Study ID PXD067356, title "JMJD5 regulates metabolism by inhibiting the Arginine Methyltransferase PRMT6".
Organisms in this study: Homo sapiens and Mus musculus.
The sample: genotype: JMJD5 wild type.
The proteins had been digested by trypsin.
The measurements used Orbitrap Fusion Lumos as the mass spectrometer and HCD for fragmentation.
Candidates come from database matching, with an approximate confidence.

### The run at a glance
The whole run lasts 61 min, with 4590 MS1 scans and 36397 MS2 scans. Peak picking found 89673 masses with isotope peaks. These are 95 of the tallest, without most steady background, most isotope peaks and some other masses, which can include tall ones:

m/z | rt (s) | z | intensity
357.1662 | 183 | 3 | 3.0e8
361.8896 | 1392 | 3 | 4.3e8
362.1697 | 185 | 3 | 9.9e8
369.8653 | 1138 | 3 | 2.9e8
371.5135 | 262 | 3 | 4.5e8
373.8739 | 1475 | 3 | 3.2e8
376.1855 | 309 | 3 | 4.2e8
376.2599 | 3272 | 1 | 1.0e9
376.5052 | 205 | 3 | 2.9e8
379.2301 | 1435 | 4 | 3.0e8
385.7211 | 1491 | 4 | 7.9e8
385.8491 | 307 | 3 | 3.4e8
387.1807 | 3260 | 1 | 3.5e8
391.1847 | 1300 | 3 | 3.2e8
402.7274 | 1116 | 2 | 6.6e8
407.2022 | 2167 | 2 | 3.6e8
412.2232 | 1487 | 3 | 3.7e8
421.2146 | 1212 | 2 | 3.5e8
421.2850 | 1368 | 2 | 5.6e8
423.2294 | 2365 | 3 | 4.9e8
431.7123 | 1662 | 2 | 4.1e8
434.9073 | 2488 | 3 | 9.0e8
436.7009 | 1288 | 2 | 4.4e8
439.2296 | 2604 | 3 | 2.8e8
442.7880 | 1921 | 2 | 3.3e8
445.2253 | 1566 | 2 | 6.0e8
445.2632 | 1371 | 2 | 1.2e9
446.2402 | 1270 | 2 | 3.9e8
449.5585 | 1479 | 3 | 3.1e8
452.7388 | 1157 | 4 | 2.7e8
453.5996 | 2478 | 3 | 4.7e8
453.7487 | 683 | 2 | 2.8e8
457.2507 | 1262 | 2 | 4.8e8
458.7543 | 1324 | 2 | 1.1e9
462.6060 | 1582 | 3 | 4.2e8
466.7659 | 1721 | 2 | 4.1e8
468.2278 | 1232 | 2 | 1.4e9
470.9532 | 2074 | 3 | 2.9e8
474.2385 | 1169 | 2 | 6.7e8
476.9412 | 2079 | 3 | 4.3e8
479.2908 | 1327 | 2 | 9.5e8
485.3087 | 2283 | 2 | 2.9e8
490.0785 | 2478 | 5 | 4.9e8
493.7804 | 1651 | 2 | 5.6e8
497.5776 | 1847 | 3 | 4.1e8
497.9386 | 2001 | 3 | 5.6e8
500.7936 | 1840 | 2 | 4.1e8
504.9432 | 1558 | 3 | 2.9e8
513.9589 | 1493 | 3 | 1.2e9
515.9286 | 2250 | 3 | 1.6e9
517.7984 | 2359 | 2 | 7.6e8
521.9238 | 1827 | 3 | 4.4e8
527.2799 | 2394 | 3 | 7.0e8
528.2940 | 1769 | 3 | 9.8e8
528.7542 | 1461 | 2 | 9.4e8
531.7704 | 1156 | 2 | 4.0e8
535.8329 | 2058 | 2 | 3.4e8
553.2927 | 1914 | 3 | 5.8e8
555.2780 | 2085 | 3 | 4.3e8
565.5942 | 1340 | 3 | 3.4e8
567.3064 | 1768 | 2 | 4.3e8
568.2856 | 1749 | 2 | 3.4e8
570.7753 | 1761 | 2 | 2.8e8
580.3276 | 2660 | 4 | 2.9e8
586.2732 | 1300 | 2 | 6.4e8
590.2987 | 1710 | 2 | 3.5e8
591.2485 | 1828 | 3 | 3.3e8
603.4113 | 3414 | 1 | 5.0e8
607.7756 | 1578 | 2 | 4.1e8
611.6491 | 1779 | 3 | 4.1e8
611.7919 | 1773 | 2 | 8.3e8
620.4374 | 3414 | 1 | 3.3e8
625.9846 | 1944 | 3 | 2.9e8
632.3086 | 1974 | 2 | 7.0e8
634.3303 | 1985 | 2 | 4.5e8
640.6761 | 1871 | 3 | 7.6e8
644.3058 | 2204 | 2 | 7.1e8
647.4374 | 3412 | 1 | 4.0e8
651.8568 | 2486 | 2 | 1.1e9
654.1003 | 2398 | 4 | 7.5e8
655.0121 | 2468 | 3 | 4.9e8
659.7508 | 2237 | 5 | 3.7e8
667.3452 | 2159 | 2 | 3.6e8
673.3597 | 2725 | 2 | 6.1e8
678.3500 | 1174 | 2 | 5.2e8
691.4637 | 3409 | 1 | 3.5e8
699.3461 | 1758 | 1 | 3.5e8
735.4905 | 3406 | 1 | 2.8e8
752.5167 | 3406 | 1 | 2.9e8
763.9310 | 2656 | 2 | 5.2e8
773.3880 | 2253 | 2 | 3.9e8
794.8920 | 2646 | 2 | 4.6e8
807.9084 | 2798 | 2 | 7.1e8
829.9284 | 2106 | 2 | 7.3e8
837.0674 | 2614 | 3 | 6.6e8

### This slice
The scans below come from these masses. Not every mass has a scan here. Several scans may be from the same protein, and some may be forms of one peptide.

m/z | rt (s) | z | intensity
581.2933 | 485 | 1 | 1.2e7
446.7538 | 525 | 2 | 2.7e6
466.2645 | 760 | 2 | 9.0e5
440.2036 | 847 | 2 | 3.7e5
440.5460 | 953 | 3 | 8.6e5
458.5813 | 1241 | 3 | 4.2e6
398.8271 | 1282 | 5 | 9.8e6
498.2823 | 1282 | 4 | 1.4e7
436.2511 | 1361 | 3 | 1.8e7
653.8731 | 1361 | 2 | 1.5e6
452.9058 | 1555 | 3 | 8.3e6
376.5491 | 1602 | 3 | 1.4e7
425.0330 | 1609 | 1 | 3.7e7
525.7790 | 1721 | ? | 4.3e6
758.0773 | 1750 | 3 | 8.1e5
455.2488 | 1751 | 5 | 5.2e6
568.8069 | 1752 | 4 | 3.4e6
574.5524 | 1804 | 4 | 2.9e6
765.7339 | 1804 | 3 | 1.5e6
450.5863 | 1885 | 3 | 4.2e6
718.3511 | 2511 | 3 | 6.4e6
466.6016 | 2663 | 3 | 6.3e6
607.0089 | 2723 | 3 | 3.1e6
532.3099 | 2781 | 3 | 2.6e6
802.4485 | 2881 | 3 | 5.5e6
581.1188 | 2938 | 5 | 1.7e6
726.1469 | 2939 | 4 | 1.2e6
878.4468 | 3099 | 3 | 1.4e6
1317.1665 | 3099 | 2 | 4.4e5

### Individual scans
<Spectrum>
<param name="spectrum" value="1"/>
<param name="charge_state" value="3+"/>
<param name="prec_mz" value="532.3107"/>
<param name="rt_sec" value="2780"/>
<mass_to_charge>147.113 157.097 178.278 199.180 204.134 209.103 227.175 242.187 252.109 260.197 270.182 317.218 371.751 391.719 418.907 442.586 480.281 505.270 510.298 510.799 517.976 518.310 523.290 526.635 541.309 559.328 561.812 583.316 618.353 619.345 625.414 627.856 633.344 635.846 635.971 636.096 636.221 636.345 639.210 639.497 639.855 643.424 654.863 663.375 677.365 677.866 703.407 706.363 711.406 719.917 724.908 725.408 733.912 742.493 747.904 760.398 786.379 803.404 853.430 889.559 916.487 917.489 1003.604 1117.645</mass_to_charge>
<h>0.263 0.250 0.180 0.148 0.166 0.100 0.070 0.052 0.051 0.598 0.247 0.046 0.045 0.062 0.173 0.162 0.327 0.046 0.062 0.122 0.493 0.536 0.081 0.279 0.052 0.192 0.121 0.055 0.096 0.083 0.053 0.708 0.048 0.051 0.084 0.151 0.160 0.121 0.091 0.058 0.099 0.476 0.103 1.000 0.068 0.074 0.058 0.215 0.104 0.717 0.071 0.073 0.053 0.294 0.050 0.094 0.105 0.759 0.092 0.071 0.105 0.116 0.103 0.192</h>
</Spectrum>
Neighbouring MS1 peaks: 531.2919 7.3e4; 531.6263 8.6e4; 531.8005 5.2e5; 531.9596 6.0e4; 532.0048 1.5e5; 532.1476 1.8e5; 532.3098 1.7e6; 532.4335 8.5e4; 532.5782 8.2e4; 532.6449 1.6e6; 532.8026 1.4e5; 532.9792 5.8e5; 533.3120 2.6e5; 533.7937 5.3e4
Fragment annotation: {"y1": 147.113, "b1": 157.097, "int LI-28": 199.180, "y2": 204.134, "int AH": 209.103, "int LI": 227.175, "a2": 242.187, "int HN": 252.109, "b2": 270.182, "y3": 317.218, "y7^2": 371.751, "y11^3": 418.907, "y12^3": 442.586, "y13^3": 480.281, "precursor-17^3": 526.635, "y10^2": 559.328, "b10^2": 583.316, "y11-17^2": 619.345, "y11^2": 627.856, "b11^2": 639.855, "y6": 643.424, "y12-17^2": 654.863, "y12^2": 663.375, "b6": 706.363, "y13-17^2": 711.406, "y13^2": 719.917, "b13^2": 724.908, "b13^2+i": 725.408, "y7": 742.493, "b7": 853.430, "y8": 889.559, "y9": 1003.604, "y10": 1117.645}
Leading candidate: [Carbamyl]-ILAHNNFVGRLIGK (high)

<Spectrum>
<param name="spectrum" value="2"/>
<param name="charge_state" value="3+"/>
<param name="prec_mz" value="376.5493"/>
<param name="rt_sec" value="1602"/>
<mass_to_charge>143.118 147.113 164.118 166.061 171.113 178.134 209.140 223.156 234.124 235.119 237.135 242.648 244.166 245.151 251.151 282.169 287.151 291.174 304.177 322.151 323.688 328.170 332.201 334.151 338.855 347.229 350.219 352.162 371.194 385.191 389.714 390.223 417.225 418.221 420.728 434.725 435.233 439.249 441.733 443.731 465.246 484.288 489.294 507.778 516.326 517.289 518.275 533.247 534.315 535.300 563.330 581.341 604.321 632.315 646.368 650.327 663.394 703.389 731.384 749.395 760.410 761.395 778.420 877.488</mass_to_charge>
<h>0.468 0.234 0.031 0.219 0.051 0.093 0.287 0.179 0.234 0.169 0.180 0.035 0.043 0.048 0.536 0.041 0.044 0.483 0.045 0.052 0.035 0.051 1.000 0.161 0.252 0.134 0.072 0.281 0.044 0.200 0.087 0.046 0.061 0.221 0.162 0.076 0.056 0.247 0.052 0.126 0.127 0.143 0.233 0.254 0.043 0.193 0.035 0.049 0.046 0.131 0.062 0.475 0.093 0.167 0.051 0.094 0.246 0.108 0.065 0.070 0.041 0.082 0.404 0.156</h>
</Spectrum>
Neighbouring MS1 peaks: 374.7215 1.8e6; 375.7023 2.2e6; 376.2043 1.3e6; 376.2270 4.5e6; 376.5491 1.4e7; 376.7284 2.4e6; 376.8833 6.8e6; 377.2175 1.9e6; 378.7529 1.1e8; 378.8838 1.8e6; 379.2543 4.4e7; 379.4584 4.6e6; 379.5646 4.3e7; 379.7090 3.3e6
Fragment annotation: {"y1": 147.113, "a2": 223.156, "b2": 251.151, "y5-17^2": 323.688, "y5^2": 332.201, "y8^3": 338.855, "b3": 350.219, "int HVD": 352.162, "y6^2": 389.714, "int FRN": 418.221, "y7^2": 439.249, "b7^2": 441.733, "b4": 465.246, "y8^2": 507.778, "y4": 516.326, "int FRNV": 517.289, "int VDFR": 518.275, "int DFRN": 533.247, "y5-17": 646.368, "y5": 663.394, "y6-18": 760.410, "y6-17": 761.395, "y6": 778.420, "y7": 877.488}
Leading candidate: LHVDFRNVK (very high)

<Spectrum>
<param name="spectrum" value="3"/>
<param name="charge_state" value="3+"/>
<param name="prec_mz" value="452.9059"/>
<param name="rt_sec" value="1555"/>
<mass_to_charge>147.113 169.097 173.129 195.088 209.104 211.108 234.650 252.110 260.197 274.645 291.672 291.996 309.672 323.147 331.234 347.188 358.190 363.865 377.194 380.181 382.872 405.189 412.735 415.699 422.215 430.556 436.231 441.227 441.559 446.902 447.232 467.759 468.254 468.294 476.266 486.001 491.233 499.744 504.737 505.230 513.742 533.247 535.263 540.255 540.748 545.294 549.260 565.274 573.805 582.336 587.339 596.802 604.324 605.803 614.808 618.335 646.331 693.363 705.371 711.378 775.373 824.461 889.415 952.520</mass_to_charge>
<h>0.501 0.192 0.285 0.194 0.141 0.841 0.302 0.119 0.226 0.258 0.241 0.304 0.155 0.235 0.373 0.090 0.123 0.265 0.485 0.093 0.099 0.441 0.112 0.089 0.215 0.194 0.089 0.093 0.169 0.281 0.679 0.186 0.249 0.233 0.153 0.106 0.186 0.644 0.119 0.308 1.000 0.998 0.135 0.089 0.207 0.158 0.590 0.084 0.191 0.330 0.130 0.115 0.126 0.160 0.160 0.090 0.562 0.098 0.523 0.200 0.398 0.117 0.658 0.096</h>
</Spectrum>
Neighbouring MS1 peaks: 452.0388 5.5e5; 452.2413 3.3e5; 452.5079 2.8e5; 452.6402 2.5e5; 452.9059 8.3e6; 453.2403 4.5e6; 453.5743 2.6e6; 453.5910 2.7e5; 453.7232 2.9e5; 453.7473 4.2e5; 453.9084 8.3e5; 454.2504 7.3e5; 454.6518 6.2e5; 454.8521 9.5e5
Fragment annotation: {"y1": 147.113, "int GH": 195.088, "int HA": 209.104, "b2": 211.108, "y4^2": 234.650, "int NH": 252.110, "y2": 260.197, "y5^2": 291.672, "int GHQ": 323.147, "y3": 331.234, "y6-18^2": 347.188, "y9^3": 363.865, "a4": 377.194, "y10^3": 382.872, "b4": 405.189, "y7^2": 412.735, "int GHQL": 436.231, "precursor-18^3": 446.902, "precursor-17^3": 447.232, "y8-18^2": 467.759, "y8-17^2": 468.254, "y4": 468.294, "b9-18^2": 504.737, "b9-17^2": 505.230, "b9^2": 513.742, "b5": 533.247, "b10-18^2": 540.255, "b10-17^2": 540.748, "y9^2": 545.294, "b10^2": 549.260, "y10^2": 573.805, "y5": 582.336, "b11-18^2": 596.802, "b11^2": 605.803, "a6": 618.335, "b6": 646.331, "y6-18": 693.363, "y6": 711.378, "b7": 775.373, "y7": 824.461, "b8": 889.415, "y8": 952.520}
Leading candidate: LN[Ammonia-loss]GHQLENHALK (moderate)

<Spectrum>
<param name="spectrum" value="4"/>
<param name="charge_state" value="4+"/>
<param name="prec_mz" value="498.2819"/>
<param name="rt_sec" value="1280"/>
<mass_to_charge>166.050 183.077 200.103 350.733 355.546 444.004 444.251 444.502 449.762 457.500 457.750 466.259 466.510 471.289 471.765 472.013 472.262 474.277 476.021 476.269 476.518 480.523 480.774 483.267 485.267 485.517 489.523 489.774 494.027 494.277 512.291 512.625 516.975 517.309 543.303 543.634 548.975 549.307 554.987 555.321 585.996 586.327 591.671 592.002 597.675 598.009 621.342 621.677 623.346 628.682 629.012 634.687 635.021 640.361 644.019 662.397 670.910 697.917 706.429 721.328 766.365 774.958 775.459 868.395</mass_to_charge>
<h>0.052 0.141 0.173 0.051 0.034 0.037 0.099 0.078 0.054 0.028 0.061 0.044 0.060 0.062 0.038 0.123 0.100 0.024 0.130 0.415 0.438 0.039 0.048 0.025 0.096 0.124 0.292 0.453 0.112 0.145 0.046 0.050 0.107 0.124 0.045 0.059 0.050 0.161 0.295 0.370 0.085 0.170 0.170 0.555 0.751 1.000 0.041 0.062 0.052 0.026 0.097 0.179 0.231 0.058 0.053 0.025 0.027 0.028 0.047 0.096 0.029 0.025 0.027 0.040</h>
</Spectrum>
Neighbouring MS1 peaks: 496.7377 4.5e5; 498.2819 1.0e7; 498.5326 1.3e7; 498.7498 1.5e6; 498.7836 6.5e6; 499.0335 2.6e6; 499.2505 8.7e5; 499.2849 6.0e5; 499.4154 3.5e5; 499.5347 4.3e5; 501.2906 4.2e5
Fragment annotation: {"b2-17": 183.077, "b2": 200.103, "y5^2": 350.733, "y11^3": 471.289, "y15^4": 480.523, "y15^4+i": 480.774, "precursor-17^4": 494.027, "precursor-17^4+i": 494.277, "y12^3": 516.975, "y12^3+i": 517.309, "y8-17^2": 549.307, "y13^3": 554.987, "y13^3+i": 555.321, "y14^3": 597.675, "y14^3+i": 598.009, "y15^3": 640.361, "y10-17^2": 662.397, "y10^2": 670.910, "y11-17^2": 697.917, "y11^2": 706.429, "y12^2": 774.958, "y12^2+i": 775.459}
Leading candidate: AQQNHALLERELQRRK (high)

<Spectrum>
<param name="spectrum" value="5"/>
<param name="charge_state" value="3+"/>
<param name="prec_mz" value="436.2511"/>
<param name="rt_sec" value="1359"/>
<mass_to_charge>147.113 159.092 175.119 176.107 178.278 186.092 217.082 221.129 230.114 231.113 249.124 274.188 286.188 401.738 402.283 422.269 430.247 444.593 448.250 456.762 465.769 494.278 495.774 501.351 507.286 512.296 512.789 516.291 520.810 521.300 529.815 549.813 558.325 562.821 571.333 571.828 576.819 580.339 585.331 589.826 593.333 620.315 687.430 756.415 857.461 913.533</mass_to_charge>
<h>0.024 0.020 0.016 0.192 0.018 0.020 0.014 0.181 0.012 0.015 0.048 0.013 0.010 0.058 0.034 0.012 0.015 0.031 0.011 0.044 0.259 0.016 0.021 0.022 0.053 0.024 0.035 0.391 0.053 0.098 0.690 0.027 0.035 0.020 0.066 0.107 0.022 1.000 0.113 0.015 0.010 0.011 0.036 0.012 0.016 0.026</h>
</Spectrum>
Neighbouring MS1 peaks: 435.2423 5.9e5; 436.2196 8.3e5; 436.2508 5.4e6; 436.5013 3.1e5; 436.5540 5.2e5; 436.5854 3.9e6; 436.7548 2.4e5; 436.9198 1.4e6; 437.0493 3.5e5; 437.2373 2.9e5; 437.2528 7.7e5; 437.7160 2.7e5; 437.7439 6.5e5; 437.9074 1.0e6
Fragment annotation: {"y1": 147.113, "imm. W": 159.092, "a2": 221.129, "int TQ": 230.114, "b2-18": 231.113, "b2": 249.124, "y2-17": 286.188, "y3": 402.283, "y6^2": 422.269, "precursor-18^3": 430.247, "y4": 501.351, "y8-18^2": 520.810, "y8-17^2": 521.300, "y8^2": 529.815, "y9-18^2": 571.333, "y9-17^2": 571.828, "y9^2": 580.339, "b5": 620.315, "y5": 687.430, "y7-17": 913.533}
Leading candidate: FTQSRWVVRK (very high)

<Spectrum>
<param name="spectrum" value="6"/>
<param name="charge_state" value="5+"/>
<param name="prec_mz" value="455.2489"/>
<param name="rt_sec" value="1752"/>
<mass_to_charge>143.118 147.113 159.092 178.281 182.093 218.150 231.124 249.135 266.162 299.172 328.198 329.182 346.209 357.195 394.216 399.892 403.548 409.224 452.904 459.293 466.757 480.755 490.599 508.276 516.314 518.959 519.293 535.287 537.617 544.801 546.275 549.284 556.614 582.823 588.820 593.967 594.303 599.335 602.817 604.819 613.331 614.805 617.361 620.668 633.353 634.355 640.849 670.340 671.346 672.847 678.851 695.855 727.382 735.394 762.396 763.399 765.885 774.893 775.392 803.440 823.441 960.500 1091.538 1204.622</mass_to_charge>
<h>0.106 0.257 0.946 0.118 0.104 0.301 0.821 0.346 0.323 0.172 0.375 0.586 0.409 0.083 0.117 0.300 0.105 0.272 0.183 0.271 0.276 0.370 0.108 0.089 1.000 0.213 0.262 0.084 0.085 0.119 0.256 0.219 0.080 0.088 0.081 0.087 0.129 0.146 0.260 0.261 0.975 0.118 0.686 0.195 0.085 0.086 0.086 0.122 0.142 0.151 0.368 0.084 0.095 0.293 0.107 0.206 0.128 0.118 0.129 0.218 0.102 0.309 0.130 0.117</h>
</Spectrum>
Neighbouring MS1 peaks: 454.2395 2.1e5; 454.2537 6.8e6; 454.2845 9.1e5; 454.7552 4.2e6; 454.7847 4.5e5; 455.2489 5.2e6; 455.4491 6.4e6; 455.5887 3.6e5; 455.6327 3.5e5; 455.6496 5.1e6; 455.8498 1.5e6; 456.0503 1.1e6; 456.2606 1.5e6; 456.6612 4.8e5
Fragment annotation: {"y1": 147.113, "imm. W": 159.092, "y2": 218.150, "b2-17": 249.135, "b2": 266.162, "int GIQ": 299.172, "y3-18": 328.198, "y3-17": 329.182, "y3": 346.209, "b10^3": 409.224, "b11^3": 452.904, "y4": 459.293, "b12^3": 490.599, "y5": 516.314, "b9^2": 544.801, "b10-17^2": 604.819, "b10^2": 613.331, "y6": 617.361, "b11-17^2": 670.340, "b11^2": 678.851, "b12^2": 735.394, "y7": 803.440}
Leading candidate: KHPDVVQRQHMLWTGIQAK (very high)

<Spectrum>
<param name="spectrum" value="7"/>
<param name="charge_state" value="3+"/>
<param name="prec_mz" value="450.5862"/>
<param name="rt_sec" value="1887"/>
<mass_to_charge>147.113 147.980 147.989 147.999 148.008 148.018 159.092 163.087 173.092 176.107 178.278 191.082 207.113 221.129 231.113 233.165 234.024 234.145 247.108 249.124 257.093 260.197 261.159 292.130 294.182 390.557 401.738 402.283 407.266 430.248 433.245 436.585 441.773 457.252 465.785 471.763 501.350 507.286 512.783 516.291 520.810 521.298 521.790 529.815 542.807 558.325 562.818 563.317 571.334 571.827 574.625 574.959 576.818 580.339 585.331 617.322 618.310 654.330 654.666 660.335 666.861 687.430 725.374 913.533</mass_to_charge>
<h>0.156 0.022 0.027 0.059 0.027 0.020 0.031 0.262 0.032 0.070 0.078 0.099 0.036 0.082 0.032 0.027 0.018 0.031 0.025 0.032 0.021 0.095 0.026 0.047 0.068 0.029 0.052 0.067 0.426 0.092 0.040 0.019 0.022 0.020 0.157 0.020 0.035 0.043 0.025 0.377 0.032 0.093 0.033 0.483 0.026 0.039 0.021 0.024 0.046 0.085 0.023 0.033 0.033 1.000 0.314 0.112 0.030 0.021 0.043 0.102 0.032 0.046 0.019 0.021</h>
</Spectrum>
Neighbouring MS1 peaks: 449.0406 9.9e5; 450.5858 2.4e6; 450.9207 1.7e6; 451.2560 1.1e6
Relative to scan 5, the neutral mass is about 43.01 Da heavier. Shared peaks include that scan's y1, y3, y4, y5, y8^2 and y9^2. Moved by the same mass: that scan's b2 to 292.130.
Fragment annotation: {"y1": 147.113, "imm. W": 159.092, "a1": 163.087, "b1": 191.082, "b2": 292.130, "y3": 402.283, "y7^2": 465.785, "y4": 501.350, "y8-18^2": 520.810, "y8-17^2": 521.298, "y8^2": 529.815, "y9-18^2": 571.334, "y9-17^2": 571.827, "y9^2": 580.339, "y5": 687.430, "y7-17": 913.533}
Leading candidate: [Carbamyl]-FTQSRWVVRK (high)

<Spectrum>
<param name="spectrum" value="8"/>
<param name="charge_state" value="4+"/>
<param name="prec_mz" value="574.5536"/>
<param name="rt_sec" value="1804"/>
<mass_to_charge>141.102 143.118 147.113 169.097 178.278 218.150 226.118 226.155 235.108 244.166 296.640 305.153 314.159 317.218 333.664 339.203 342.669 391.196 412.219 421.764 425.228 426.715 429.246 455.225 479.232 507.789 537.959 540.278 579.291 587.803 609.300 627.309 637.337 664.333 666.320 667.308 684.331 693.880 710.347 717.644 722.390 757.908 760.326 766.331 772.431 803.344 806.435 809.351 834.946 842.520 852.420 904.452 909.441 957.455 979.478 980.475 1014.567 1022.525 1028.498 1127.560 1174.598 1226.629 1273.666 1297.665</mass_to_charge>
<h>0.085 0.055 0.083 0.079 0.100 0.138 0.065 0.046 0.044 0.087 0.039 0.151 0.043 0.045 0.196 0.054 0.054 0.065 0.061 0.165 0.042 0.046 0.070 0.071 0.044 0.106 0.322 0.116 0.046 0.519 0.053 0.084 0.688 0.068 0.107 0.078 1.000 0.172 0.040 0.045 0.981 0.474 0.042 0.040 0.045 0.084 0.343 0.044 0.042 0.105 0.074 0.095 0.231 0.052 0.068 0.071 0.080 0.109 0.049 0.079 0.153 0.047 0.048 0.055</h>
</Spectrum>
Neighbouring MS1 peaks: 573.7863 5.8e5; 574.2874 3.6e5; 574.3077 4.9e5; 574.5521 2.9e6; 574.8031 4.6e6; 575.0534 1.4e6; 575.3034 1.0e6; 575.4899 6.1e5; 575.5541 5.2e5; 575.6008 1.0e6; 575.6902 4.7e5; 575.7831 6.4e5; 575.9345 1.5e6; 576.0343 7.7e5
Fragment annotation: {"int PA-28": 141.102, "y1": 147.113, "int PA": 169.097, "y2": 218.150, "int GPA": 226.118, "b2": 226.155, "b6-18^2": 305.153, "b6^2": 314.159, "y3": 317.218, "b7-18^2": 333.664, "int PAGL": 339.203, "b7^2": 342.669, "b8^2": 391.196, "b4": 412.219, "y7^2": 421.764, "y11^3": 425.228, "b9^2": 426.715, "b10^2": 455.225, "y9^2": 507.789, "y15^3": 537.959, "b5": 540.278, "y10-17^2": 579.291, "y10^2": 587.803, "b6-18": 609.300, "b6": 627.309, "y11^2": 637.337, "b7-18": 666.320, "b7-17": 667.308, "b7": 684.331, "y12^2": 693.880, "y13^2": 722.390, "y14^2": 757.908, "y15^2": 806.435, "y16^2": 834.946, "y7": 842.520, "b9": 852.420, "b10": 909.441, "y9": 1014.567, "b11": 1022.525, "y10": 1174.598, "y11": 1273.666}
Leading candidate: KPDAQSGPAGLVC[Carbamidomethyl]GDQRIQVAK (very high)

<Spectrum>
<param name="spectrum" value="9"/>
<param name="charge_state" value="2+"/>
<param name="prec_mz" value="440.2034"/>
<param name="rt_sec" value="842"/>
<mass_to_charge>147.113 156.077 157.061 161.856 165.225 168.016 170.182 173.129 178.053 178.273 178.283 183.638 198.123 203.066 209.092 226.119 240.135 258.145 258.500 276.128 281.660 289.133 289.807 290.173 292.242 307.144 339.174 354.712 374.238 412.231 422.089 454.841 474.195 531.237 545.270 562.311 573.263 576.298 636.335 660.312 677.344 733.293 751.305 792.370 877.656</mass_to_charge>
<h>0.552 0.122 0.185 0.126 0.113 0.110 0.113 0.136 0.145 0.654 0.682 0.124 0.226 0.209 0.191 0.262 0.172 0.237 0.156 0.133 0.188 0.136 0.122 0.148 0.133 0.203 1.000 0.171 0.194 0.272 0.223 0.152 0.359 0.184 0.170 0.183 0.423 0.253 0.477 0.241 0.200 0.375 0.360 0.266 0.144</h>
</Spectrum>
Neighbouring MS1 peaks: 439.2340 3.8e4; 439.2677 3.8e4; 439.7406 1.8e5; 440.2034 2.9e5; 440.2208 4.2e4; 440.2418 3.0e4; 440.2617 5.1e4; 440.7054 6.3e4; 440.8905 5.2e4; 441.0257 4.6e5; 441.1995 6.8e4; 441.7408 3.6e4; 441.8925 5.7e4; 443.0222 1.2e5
Fragment annotation: {"y1": 147.113, "b2": 203.066, "y4^2": 281.660, "y2-18": 289.133, "y2": 307.144, "y5^2": 339.174, "b4": 474.195, "int DRVC[Carbamidomethyl]": 531.237, "a5": 545.270, "y4": 562.311, "b5": 573.263, "y5-17": 660.312, "y5": 677.344, "b6": 733.293, "y6": 792.370}
Leading candidate: SDDRVC[Carbamidomethyl]K (very high)

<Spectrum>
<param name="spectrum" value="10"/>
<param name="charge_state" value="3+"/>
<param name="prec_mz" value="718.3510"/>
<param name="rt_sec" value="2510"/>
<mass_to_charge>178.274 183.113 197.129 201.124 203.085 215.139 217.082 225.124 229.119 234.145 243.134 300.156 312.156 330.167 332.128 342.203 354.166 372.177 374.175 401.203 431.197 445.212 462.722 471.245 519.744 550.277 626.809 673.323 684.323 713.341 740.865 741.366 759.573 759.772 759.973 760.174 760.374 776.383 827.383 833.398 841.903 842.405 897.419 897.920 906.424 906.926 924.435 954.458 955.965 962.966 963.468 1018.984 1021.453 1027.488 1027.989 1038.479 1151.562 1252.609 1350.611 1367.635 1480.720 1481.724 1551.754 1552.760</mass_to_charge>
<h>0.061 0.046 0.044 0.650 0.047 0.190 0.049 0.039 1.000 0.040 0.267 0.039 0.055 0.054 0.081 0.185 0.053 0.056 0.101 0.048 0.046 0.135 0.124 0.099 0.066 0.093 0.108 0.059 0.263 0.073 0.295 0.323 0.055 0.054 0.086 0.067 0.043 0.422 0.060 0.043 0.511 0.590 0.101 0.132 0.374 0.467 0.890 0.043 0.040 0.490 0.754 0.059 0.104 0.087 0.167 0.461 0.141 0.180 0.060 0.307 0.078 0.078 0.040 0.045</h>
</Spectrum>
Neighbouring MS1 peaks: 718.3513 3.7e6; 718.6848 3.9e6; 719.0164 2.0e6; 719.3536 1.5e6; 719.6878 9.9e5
Fragment annotation: {"int TL-18": 197.129, "a2": 201.124, "int MA": 203.085, "int TL": 215.139, "int DT": 217.082, "int EL-18": 225.124, "b2": 229.119, "y2": 234.145, "int EL": 243.134, "int AID": 300.156, "int IDT-18": 312.156, "int IDT": 330.167, "int EMA": 332.128, "b3": 342.203, "int ELE-18": 354.166, "int ELE": 372.177, "int LEM": 374.175, "int AIDT": 401.203, "int MAID": 431.197, "int LEMA": 445.212, "y7^2": 462.722, "b4": 471.245, "y8^2": 519.744, "y4": 550.277, "y10^2": 626.809, "b6": 673.323, "y11^2": 684.323, "y5": 713.341, "y12^2": 740.865, "y12^2+i": 741.366, "y13^2": 776.383, "y6": 827.383, "y14^2": 841.903, "y14^2+i": 842.405, "y15-18^2": 897.419, "y15-18^2+i": 897.920, "y15^2": 906.424, "y15^2+i": 906.926, "y7": 924.435, "y16-17^2": 954.458, "y16^2": 962.966, "y16^2+i": 963.468, "y17-17^2": 1018.984, "y8-17": 1021.453, "y17^2": 1027.488, "y17^2+i": 1027.989, "y8": 1038.479, "y9": 1151.562, "y10": 1252.609, "y11-17": 1350.611, "y11": 1367.635, "y12": 1480.720, "y12+i": 1481.724, "y13": 1551.754, "y13+i": 1552.760}
Leading candidate: VELEMAIDTLNPNYC[Carbamidomethyl]RSK (very high)

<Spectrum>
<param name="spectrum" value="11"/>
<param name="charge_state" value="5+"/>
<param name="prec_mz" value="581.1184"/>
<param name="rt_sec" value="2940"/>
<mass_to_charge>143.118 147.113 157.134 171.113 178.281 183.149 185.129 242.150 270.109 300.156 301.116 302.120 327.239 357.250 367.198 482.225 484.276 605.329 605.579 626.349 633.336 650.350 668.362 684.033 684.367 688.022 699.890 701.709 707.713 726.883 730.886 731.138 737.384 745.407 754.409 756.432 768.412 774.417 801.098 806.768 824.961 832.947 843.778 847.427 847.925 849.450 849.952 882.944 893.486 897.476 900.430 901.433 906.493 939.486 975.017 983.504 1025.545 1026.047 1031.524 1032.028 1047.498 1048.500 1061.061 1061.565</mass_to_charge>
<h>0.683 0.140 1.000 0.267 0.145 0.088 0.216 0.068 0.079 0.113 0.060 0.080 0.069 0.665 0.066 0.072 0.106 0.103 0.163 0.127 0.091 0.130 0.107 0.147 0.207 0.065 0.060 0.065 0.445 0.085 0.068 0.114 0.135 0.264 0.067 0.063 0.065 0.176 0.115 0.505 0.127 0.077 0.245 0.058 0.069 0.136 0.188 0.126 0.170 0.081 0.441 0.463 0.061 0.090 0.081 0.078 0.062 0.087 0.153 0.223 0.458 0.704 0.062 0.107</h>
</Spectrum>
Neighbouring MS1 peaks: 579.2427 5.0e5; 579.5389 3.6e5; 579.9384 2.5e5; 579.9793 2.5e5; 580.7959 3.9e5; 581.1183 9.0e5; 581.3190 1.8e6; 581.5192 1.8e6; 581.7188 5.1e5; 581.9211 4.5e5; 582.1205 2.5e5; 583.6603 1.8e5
Fragment annotation: {"int IG-28": 143.118, "y1": 147.113, "a2": 157.134, "int IG": 171.113, "b2": 185.129, "b3": 242.150, "int PGD": 270.109, "int GIE": 300.156, "y3": 357.250, "b5": 484.276, "y6": 626.349, "y16^3": 650.350, "b7": 668.362, "y17^3": 684.033, "y17^3+i": 684.367, "y12^2": 699.890, "y18^3": 707.713, "y7-17": 737.384, "y19^3": 745.407, "y7": 754.409, "y13^2": 756.432, "y20^3": 774.417, "y21^3": 806.768, "y14^2": 824.961, "y15^2": 893.486, "y16^2": 975.017, "y17^2": 1025.545, "y17^2+i": 1026.047, "y18^2": 1061.061, "y18^2+i": 1061.565}
Leading candidate: AIGIEPSLATYHHIIRLFDQPGDPLK (very high)

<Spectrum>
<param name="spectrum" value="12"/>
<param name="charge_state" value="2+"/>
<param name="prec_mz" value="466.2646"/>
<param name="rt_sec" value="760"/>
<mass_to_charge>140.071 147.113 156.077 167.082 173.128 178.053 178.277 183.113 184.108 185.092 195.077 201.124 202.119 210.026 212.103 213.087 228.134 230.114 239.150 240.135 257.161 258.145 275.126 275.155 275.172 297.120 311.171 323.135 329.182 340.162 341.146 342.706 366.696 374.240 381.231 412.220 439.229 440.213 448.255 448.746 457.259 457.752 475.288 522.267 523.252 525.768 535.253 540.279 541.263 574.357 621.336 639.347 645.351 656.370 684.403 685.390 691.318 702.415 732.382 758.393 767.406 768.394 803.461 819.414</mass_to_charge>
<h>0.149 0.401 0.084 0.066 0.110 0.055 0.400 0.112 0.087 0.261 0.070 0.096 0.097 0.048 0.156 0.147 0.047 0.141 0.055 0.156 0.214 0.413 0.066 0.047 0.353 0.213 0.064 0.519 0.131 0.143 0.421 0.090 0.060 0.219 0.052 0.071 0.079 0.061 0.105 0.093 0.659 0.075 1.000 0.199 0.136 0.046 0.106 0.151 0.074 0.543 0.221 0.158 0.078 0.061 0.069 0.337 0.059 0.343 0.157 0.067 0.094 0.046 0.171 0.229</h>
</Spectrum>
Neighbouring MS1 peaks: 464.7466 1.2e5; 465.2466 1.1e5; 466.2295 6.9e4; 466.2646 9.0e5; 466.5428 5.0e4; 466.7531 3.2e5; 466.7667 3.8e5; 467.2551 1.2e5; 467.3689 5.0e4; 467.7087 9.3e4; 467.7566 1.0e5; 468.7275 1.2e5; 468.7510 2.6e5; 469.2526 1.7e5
Fragment annotation: {"y1": 147.113, "int VT-28": 173.128, "int VT-18": 183.113, "int VT": 201.124, "a2": 202.119, "b2-18": 212.103, "b2-17": 213.087, "int QV": 228.134, "b2": 230.114, "y2-18": 257.161, "y2-17": 258.145, "y2": 275.172, "int TQV-18": 311.171, "int TQV": 329.182, "b3-18": 340.162, "b3-17": 341.146, "y6-18^2": 342.706, "y3": 374.240, "b4-18": 439.229, "b4-17": 440.213, "precursor-18^2": 457.259, "precursor-17^2": 457.752, "y4": 475.288, "b5-18": 540.279, "b5-17": 541.263, "y5": 574.357, "b6-18": 639.347, "y6-18": 684.403, "y6-17": 685.390, "y6": 702.415, "b7-18": 767.406, "b7-17": 768.394, "y7": 803.461}
Leading candidate: QTQVTVQK (very high)

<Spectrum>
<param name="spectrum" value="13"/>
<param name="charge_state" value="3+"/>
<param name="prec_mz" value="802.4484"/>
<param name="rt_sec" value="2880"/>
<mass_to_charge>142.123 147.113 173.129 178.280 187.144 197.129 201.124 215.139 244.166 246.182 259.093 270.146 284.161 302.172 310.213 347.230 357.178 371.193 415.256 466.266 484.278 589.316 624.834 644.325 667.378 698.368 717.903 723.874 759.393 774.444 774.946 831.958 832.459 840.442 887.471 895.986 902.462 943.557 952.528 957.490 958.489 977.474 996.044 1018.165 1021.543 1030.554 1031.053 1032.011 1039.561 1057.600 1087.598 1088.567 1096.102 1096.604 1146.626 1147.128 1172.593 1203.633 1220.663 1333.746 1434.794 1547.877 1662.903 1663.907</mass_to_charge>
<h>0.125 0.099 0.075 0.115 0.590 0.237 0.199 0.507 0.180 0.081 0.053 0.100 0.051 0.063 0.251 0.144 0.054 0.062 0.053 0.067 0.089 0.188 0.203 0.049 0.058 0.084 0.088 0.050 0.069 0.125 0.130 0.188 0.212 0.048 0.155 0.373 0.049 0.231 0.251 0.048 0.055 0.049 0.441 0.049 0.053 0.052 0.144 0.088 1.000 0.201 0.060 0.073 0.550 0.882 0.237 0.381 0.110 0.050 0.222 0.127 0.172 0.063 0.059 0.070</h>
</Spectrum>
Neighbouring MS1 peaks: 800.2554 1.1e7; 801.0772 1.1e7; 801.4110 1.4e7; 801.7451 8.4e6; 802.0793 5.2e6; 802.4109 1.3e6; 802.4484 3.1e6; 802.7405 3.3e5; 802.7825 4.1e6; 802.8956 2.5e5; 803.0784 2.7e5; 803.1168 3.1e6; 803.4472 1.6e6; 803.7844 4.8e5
Fragment annotation: {"y1": 147.113, "int IS-28": 173.129, "a2": 187.144, "b2-18": 197.129, "int IS": 201.124, "b2": 215.139, "y2": 246.182, "int TIS-18": 284.161, "int TIS": 302.172, "b3-18": 310.213, "y3": 347.230, "int LQD": 357.178, "b4": 415.256, "b5-18": 484.278, "y11^2": 667.378, "y12^2": 717.903, "y13^2": 774.444, "y13^2+i": 774.946, "y14^2": 831.958, "y14^2+i": 832.459, "b8-18": 840.442, "y15-17^2": 887.471, "y15^2": 895.986, "y8": 943.557, "y16^2": 952.528, "y17^2": 996.044, "b18-17^2": 1021.543, "y18-18^2": 1030.554, "y18-17^2": 1031.053, "y18^2": 1039.561, "y9": 1057.600, "y19-17^2": 1087.598, "y19^2": 1096.102, "y19^2+i": 1096.604, "y20^2": 1146.626, "y20^2+i": 1147.128, "y10-17": 1203.633, "y10": 1220.663, "y11": 1333.746, "y12": 1434.794, "y13": 1547.877, "y14": 1662.903, "y14+i": 1663.907}
Leading candidate: ITISSLQDLTLYNPERTITVK (very high)

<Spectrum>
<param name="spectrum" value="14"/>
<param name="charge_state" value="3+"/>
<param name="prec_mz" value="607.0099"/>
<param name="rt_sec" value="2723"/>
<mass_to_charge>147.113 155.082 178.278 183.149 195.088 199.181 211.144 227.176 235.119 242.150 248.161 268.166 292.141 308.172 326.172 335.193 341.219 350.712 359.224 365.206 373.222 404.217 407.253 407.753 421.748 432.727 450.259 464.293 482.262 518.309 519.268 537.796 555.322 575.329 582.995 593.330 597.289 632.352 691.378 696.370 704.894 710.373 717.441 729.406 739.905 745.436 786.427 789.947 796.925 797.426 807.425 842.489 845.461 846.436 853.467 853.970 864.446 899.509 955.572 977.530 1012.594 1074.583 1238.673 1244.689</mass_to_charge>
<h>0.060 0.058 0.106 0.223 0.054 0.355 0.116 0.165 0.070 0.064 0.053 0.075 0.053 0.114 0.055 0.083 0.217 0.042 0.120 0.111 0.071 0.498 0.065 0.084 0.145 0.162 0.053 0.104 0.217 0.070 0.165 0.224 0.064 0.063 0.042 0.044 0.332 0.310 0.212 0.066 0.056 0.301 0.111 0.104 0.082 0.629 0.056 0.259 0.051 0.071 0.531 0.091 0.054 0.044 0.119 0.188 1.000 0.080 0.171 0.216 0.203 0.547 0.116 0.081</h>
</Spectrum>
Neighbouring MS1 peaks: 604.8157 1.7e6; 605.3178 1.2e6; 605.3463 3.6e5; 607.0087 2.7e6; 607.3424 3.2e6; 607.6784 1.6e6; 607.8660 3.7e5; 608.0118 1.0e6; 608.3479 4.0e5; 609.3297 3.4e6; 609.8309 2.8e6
Fragment annotation: {"y1": 147.113, "int GP": 155.082, "int IP-28": 183.149, "int HG": 195.088, "a2": 199.181, "int IP": 211.144, "b2": 227.176, "int PH": 235.119, "y2": 248.161, "int GIP": 268.166, "int PHG": 292.141, "int HGI": 308.172, "int PLD": 326.172, "y3": 335.193, "b3": 341.219, "b7^2": 373.222, "y7^2": 404.217, "b8^2": 421.748, "y8^2": 432.727, "y4": 482.262, "y10^2": 537.796, "b11^2": 555.322, "b5": 575.329, "int PLGPLD": 593.330, "y5": 597.289, "b6": 632.352, "y13^2": 691.378, "y6": 710.373, "a7": 717.441, "y14^2": 739.905, "b7": 745.436, "b15^2": 786.427, "y15^2": 796.925, "y15^2+i": 797.426, "y7": 807.425, "b8": 842.489, "y8-18": 846.436, "y16^2": 853.467, "y16^2+i": 853.970, "y8": 864.446, "b9": 955.572, "y9": 977.530, "b10": 1012.594, "y10": 1074.583, "y12": 1244.689}
Leading candidate: ILNPHGIPLGPLDFSTK (very high)

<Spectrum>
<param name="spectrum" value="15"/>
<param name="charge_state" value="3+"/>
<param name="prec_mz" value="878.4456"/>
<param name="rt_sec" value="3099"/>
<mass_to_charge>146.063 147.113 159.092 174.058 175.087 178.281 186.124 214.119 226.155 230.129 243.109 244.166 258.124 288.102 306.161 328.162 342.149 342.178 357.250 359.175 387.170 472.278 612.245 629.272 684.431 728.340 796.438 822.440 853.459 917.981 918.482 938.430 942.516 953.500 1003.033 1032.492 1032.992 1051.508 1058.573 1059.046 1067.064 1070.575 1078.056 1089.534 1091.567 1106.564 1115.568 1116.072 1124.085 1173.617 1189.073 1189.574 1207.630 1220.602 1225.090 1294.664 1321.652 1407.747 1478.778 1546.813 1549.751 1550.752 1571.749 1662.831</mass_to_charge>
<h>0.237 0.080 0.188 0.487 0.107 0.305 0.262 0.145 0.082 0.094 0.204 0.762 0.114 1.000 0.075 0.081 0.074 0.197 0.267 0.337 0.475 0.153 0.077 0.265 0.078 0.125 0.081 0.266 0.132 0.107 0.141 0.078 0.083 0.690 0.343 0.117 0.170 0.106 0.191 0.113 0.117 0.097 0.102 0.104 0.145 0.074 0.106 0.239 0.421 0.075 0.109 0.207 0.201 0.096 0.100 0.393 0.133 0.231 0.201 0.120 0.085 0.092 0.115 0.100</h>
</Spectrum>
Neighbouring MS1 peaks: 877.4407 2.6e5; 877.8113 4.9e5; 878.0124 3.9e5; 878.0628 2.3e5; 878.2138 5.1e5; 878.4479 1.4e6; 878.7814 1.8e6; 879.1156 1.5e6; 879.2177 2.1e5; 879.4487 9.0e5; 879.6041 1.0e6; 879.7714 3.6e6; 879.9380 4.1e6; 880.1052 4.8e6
Fragment annotation: {"a1": 146.063, "y1": 147.113, "b1": 174.058, "int NV-28": 186.124, "int NV": 214.119, "y2-18": 226.155, "int NQ": 243.109, "y2": 244.166, "b2": 288.102, "int NVN": 328.162, "int VNQ": 342.178, "y3": 357.250, "a3": 359.175, "b3": 387.170, "y4": 472.278, "b5-17": 612.245, "b5": 629.272, "y6": 684.431, "b6": 728.340, "y14^2": 796.438, "y15^2": 853.459, "y16^2": 917.981, "y16^2+i": 918.482, "y8": 942.516, "y17^2": 953.500, "y18^2": 1003.033, "y19^2": 1067.064, "y9": 1070.575, "y20-17^2": 1115.568, "y20-17^2+i": 1116.072, "y20^2": 1124.085, "y21^2": 1173.617, "y10": 1207.630, "y11": 1294.664, "b12-18": 1321.652, "y12": 1407.747, "y13": 1478.778}
Leading candidate: [Acetyl]-MNVNQVAENLALSHQEELVDLPK (very high)

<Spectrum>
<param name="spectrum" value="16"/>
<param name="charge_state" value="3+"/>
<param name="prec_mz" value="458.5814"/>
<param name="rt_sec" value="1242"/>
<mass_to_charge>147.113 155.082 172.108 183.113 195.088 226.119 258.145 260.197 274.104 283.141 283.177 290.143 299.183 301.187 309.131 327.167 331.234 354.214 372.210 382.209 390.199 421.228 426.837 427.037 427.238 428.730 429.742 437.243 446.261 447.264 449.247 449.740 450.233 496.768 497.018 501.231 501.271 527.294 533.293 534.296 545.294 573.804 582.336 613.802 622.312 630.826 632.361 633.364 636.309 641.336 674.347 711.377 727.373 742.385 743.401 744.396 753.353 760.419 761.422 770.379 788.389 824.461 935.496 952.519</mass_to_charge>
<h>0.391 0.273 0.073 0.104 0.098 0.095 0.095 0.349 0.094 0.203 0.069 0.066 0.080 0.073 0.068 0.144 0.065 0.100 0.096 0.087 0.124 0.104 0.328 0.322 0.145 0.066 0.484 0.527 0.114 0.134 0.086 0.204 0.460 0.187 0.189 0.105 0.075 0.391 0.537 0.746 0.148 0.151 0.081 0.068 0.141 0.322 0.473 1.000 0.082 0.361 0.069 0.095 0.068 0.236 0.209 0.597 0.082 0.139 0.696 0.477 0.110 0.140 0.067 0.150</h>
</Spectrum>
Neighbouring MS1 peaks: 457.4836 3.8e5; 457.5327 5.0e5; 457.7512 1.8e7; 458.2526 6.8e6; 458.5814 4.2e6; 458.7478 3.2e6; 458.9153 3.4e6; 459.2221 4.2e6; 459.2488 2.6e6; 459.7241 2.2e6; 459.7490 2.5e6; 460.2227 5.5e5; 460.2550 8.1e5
Fragment annotation: {"y1": 147.113, "y2": 260.197, "y3": 331.234, "y9^2": 545.294, "y10^2": 573.804, "y5": 582.336, "y11-17^2": 622.312, "y11^2": 630.826, "y6": 711.377, "y7": 824.461, "y8-17": 935.496, "y8": 952.519}
Leading candidate: LNGHQLENHALK (very high)
Likely interfering peptide: GPQVSGELK (2+), giving b2 155.082, b3 283.141, b4 382.209, y4 446.261, y5 533.293, y6 632.361, y7 760.419

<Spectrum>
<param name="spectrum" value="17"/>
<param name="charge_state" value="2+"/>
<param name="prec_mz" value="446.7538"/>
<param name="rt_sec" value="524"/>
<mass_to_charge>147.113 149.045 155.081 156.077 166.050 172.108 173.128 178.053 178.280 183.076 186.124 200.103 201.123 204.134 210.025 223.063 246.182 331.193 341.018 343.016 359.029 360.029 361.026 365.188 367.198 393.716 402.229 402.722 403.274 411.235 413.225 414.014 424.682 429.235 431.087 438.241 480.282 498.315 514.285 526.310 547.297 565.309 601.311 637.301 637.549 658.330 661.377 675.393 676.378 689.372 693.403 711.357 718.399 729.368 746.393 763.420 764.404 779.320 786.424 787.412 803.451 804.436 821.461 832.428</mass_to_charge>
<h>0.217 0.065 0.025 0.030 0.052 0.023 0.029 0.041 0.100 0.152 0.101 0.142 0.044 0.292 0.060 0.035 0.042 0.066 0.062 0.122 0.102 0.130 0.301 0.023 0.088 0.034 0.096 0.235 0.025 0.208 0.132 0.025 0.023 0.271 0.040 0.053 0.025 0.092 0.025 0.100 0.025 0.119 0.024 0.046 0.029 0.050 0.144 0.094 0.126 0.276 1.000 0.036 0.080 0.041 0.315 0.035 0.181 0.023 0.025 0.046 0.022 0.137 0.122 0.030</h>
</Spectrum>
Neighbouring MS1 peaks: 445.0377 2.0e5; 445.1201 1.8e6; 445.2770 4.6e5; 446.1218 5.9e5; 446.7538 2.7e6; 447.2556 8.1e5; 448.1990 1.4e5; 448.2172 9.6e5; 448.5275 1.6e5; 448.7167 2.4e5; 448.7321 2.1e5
Fragment annotation: {"y1": 147.113, "a2": 172.108, "b2-17": 183.076, "y2-18": 186.124, "b2": 200.103, "y2": 204.134, "b7-17^2": 365.188, "y3": 367.198, "y7-17^2": 402.722, "y7^2": 411.235, "b4": 413.225, "precursor-17^2": 438.241, "y4": 480.282, "a5": 498.315, "b5": 526.310, "a6": 661.377, "y6-17": 676.378, "b6": 689.372, "y6": 693.403, "a7": 718.399, "b7-17": 729.368, "b7": 746.393, "y7-17": 804.436, "y7": 821.461}
Leading candidate: AQGRIYGK (very high)

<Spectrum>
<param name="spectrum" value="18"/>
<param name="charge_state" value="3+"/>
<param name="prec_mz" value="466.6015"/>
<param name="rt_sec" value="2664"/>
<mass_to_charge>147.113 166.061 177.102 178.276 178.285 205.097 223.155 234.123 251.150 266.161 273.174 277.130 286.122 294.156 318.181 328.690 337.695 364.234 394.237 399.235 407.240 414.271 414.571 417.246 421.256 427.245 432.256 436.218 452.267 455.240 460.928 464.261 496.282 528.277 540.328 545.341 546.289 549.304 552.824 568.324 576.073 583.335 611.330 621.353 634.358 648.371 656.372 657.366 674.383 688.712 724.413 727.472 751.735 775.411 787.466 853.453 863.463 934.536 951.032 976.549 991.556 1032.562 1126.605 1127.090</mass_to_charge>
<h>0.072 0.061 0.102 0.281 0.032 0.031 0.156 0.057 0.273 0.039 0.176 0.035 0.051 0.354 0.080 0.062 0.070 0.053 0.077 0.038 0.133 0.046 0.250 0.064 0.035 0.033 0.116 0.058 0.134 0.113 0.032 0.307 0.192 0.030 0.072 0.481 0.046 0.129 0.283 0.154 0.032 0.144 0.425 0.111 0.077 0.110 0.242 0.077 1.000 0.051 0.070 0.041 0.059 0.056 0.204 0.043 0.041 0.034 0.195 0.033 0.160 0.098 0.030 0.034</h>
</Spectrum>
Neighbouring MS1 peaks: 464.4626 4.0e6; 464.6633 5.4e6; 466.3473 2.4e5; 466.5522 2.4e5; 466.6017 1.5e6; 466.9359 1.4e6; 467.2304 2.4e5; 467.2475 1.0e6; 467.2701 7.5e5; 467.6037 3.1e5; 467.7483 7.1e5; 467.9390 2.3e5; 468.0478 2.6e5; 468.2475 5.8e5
Fragment annotation: {"y1": 147.113, "int GF-28": 177.102, "int GF": 205.097, "int HL-28": 223.155, "int HL": 251.150, "a2": 266.161, "y4^2": 273.174, "b2": 294.156, "int LGF": 318.181, "y5-18^2": 328.690, "y5^2": 337.695, "y6^2": 394.237, "int EIR": 399.235, "b3": 407.240, "y10^3": 414.571, "y3": 432.256, "int HLGF": 455.240, "precursor-17^3": 460.928, "b4": 464.261, "y8^2": 496.282, "int EIRE": 528.277, "y4": 545.341, "y9^2": 552.824, "a5": 583.335, "b5": 611.330, "y10^2": 621.353, "y5-18": 656.372, "y5": 674.383, "b6": 724.413, "y6": 787.466, "b7": 853.453, "y7": 934.536, "y8": 991.556}
Leading candidate: [Carbamyl]-LHLGFIEIREK (high)

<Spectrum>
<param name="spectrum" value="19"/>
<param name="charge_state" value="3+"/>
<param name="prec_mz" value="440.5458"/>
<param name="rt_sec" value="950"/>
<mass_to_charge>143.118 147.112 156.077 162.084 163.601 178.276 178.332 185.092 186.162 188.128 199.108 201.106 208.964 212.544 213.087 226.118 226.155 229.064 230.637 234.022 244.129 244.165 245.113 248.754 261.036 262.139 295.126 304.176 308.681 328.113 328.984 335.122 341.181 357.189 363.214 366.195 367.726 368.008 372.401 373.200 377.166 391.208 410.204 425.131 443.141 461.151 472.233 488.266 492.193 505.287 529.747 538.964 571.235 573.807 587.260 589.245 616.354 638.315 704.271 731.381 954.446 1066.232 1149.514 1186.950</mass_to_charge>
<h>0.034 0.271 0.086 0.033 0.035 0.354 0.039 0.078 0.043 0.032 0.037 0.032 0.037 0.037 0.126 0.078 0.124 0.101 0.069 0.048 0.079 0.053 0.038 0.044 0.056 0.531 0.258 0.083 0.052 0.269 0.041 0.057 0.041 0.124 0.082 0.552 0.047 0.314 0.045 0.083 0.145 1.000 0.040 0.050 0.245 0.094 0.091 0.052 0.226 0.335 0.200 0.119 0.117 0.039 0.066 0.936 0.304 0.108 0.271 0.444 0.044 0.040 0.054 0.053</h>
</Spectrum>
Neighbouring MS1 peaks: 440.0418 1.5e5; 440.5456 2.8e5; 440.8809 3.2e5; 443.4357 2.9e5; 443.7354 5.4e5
Fragment annotation: {"y1": 147.112, "int SP": 185.092, "int DP": 213.087, "int PK": 226.155, "y2-18": 244.129, "y2-17": 245.113, "y2": 262.139, "y5^2": 295.126, "b2": 304.176, "b5^2": 308.681, "int DPD": 328.113, "int PKD": 341.181, "b6-18^2": 357.189, "a3": 363.214, "b6^2": 366.195, "b3-18": 373.200, "y3": 377.166, "b3": 391.208, "int DPDD": 443.141, "b8^2": 472.233, "y4": 492.193, "b9^2": 529.747, "y5-18": 571.235, "b10^2": 587.260, "y5": 589.245, "b5": 616.354, "y6": 704.271, "b6": 731.381}
Leading candidate: RFSPKDPDDDK (very high)

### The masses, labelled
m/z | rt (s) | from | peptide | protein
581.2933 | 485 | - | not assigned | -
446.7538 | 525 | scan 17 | AQGRIYGK | IGF2BP1 (or a close relative)
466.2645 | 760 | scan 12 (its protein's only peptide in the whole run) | QTQVTVQK | UVRAG (rests on one peptide)
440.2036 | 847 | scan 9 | SDDRVC[Carbamidomethyl]K | LUC7L2
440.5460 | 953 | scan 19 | RFSPKDPDDDK | PTCD3
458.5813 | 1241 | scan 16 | LNGHQLENHALK | IGF2BP1
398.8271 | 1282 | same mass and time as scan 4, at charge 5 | AQQNHALLERELQRRK | POLR3E
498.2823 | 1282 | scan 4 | AQQNHALLERELQRRK | POLR3E
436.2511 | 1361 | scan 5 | FTQSRWVVRK | POLR3E
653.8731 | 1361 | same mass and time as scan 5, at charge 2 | FTQSRWVVRK | POLR3E
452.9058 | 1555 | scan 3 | LN[Ammonia-loss]GHQLENHALK (uncertain) | IGF2BP1, if the peptide is right
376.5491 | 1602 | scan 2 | LHVDFRNVK | MRPS18B
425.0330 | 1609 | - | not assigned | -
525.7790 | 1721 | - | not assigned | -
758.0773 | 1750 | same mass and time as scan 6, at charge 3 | KHPDVVQRQHMLWTGIQAK | POLR3E
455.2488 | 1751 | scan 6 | KHPDVVQRQHMLWTGIQAK | POLR3E
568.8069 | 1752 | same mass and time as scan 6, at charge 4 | KHPDVVQRQHMLWTGIQAK | POLR3E
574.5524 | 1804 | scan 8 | KPDAQSGPAGLVC[Carbamidomethyl]GDQRIQVAK | POLR3E
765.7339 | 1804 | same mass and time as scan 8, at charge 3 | KPDAQSGPAGLVC[Carbamidomethyl]GDQRIQVAK | POLR3E
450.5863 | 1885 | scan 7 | [Carbamyl]-FTQSRWVVRK | POLR3E
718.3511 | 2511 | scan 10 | VELEMAIDTLNPNYC[Carbamidomethyl]RSK | POLR3E
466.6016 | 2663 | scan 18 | [Carbamyl]-LHLGFIEIREK | LUC7L2
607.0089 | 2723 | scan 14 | ILNPHGIPLGPLDFSTK | VRK2
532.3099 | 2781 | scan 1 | [Carbamyl]-ILAHNNFVGRLIGK | IGF2BP1 (or a close relative)
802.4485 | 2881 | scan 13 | ITISSLQDLTLYNPERTITVK | IGF2BP1
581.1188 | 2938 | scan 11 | AIGIEPSLATYHHIIRLFDQPGDPLK | PTCD3
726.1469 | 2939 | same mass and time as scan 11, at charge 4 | AIGIEPSLATYHHIIRLFDQPGDPLK | PTCD3
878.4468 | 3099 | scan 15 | [Acetyl]-MNVNQVAENLALSHQEELVDLPK | UTP14C
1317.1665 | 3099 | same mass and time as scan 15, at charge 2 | [Acetyl]-MNVNQVAENLALSHQEELVDLPK | UTP14C

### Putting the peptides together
- Scans 1, 13, 16 and 17: 4 peptides of Insulin-like growth factor 2 mRNA-binding protein 1 (IGF2BP1, Q9NZI8). These scans cover residues 139-150, 281-294, 310-330 and 466-473 of its 577 residues. 2 of the peptides could also come from a close relative. Scan 3 may belong here too.
- Scans 4, 5, 6, 7, 8 and 10: 5 peptides of DNA-directed RNA polymerase III subunit RPC5 (POLR3E, Q9NVU0). These scans cover residues 56-73, 360-369, 411-429, 444-465 and 468-483 of its 708 residues.
- Scans 9 and 18: 2 peptides of Putative RNA-binding protein Luc7-like 2 (LUC7L2, Q9Y383). These scans cover residues 31-37 and 214-224 of its 392 residues.
- Scans 11 and 19: 2 peptides of Small ribosomal subunit protein mS39 (PTCD3, Q96EY7). These scans cover residues 362-387 and 404-414 of its 689 residues.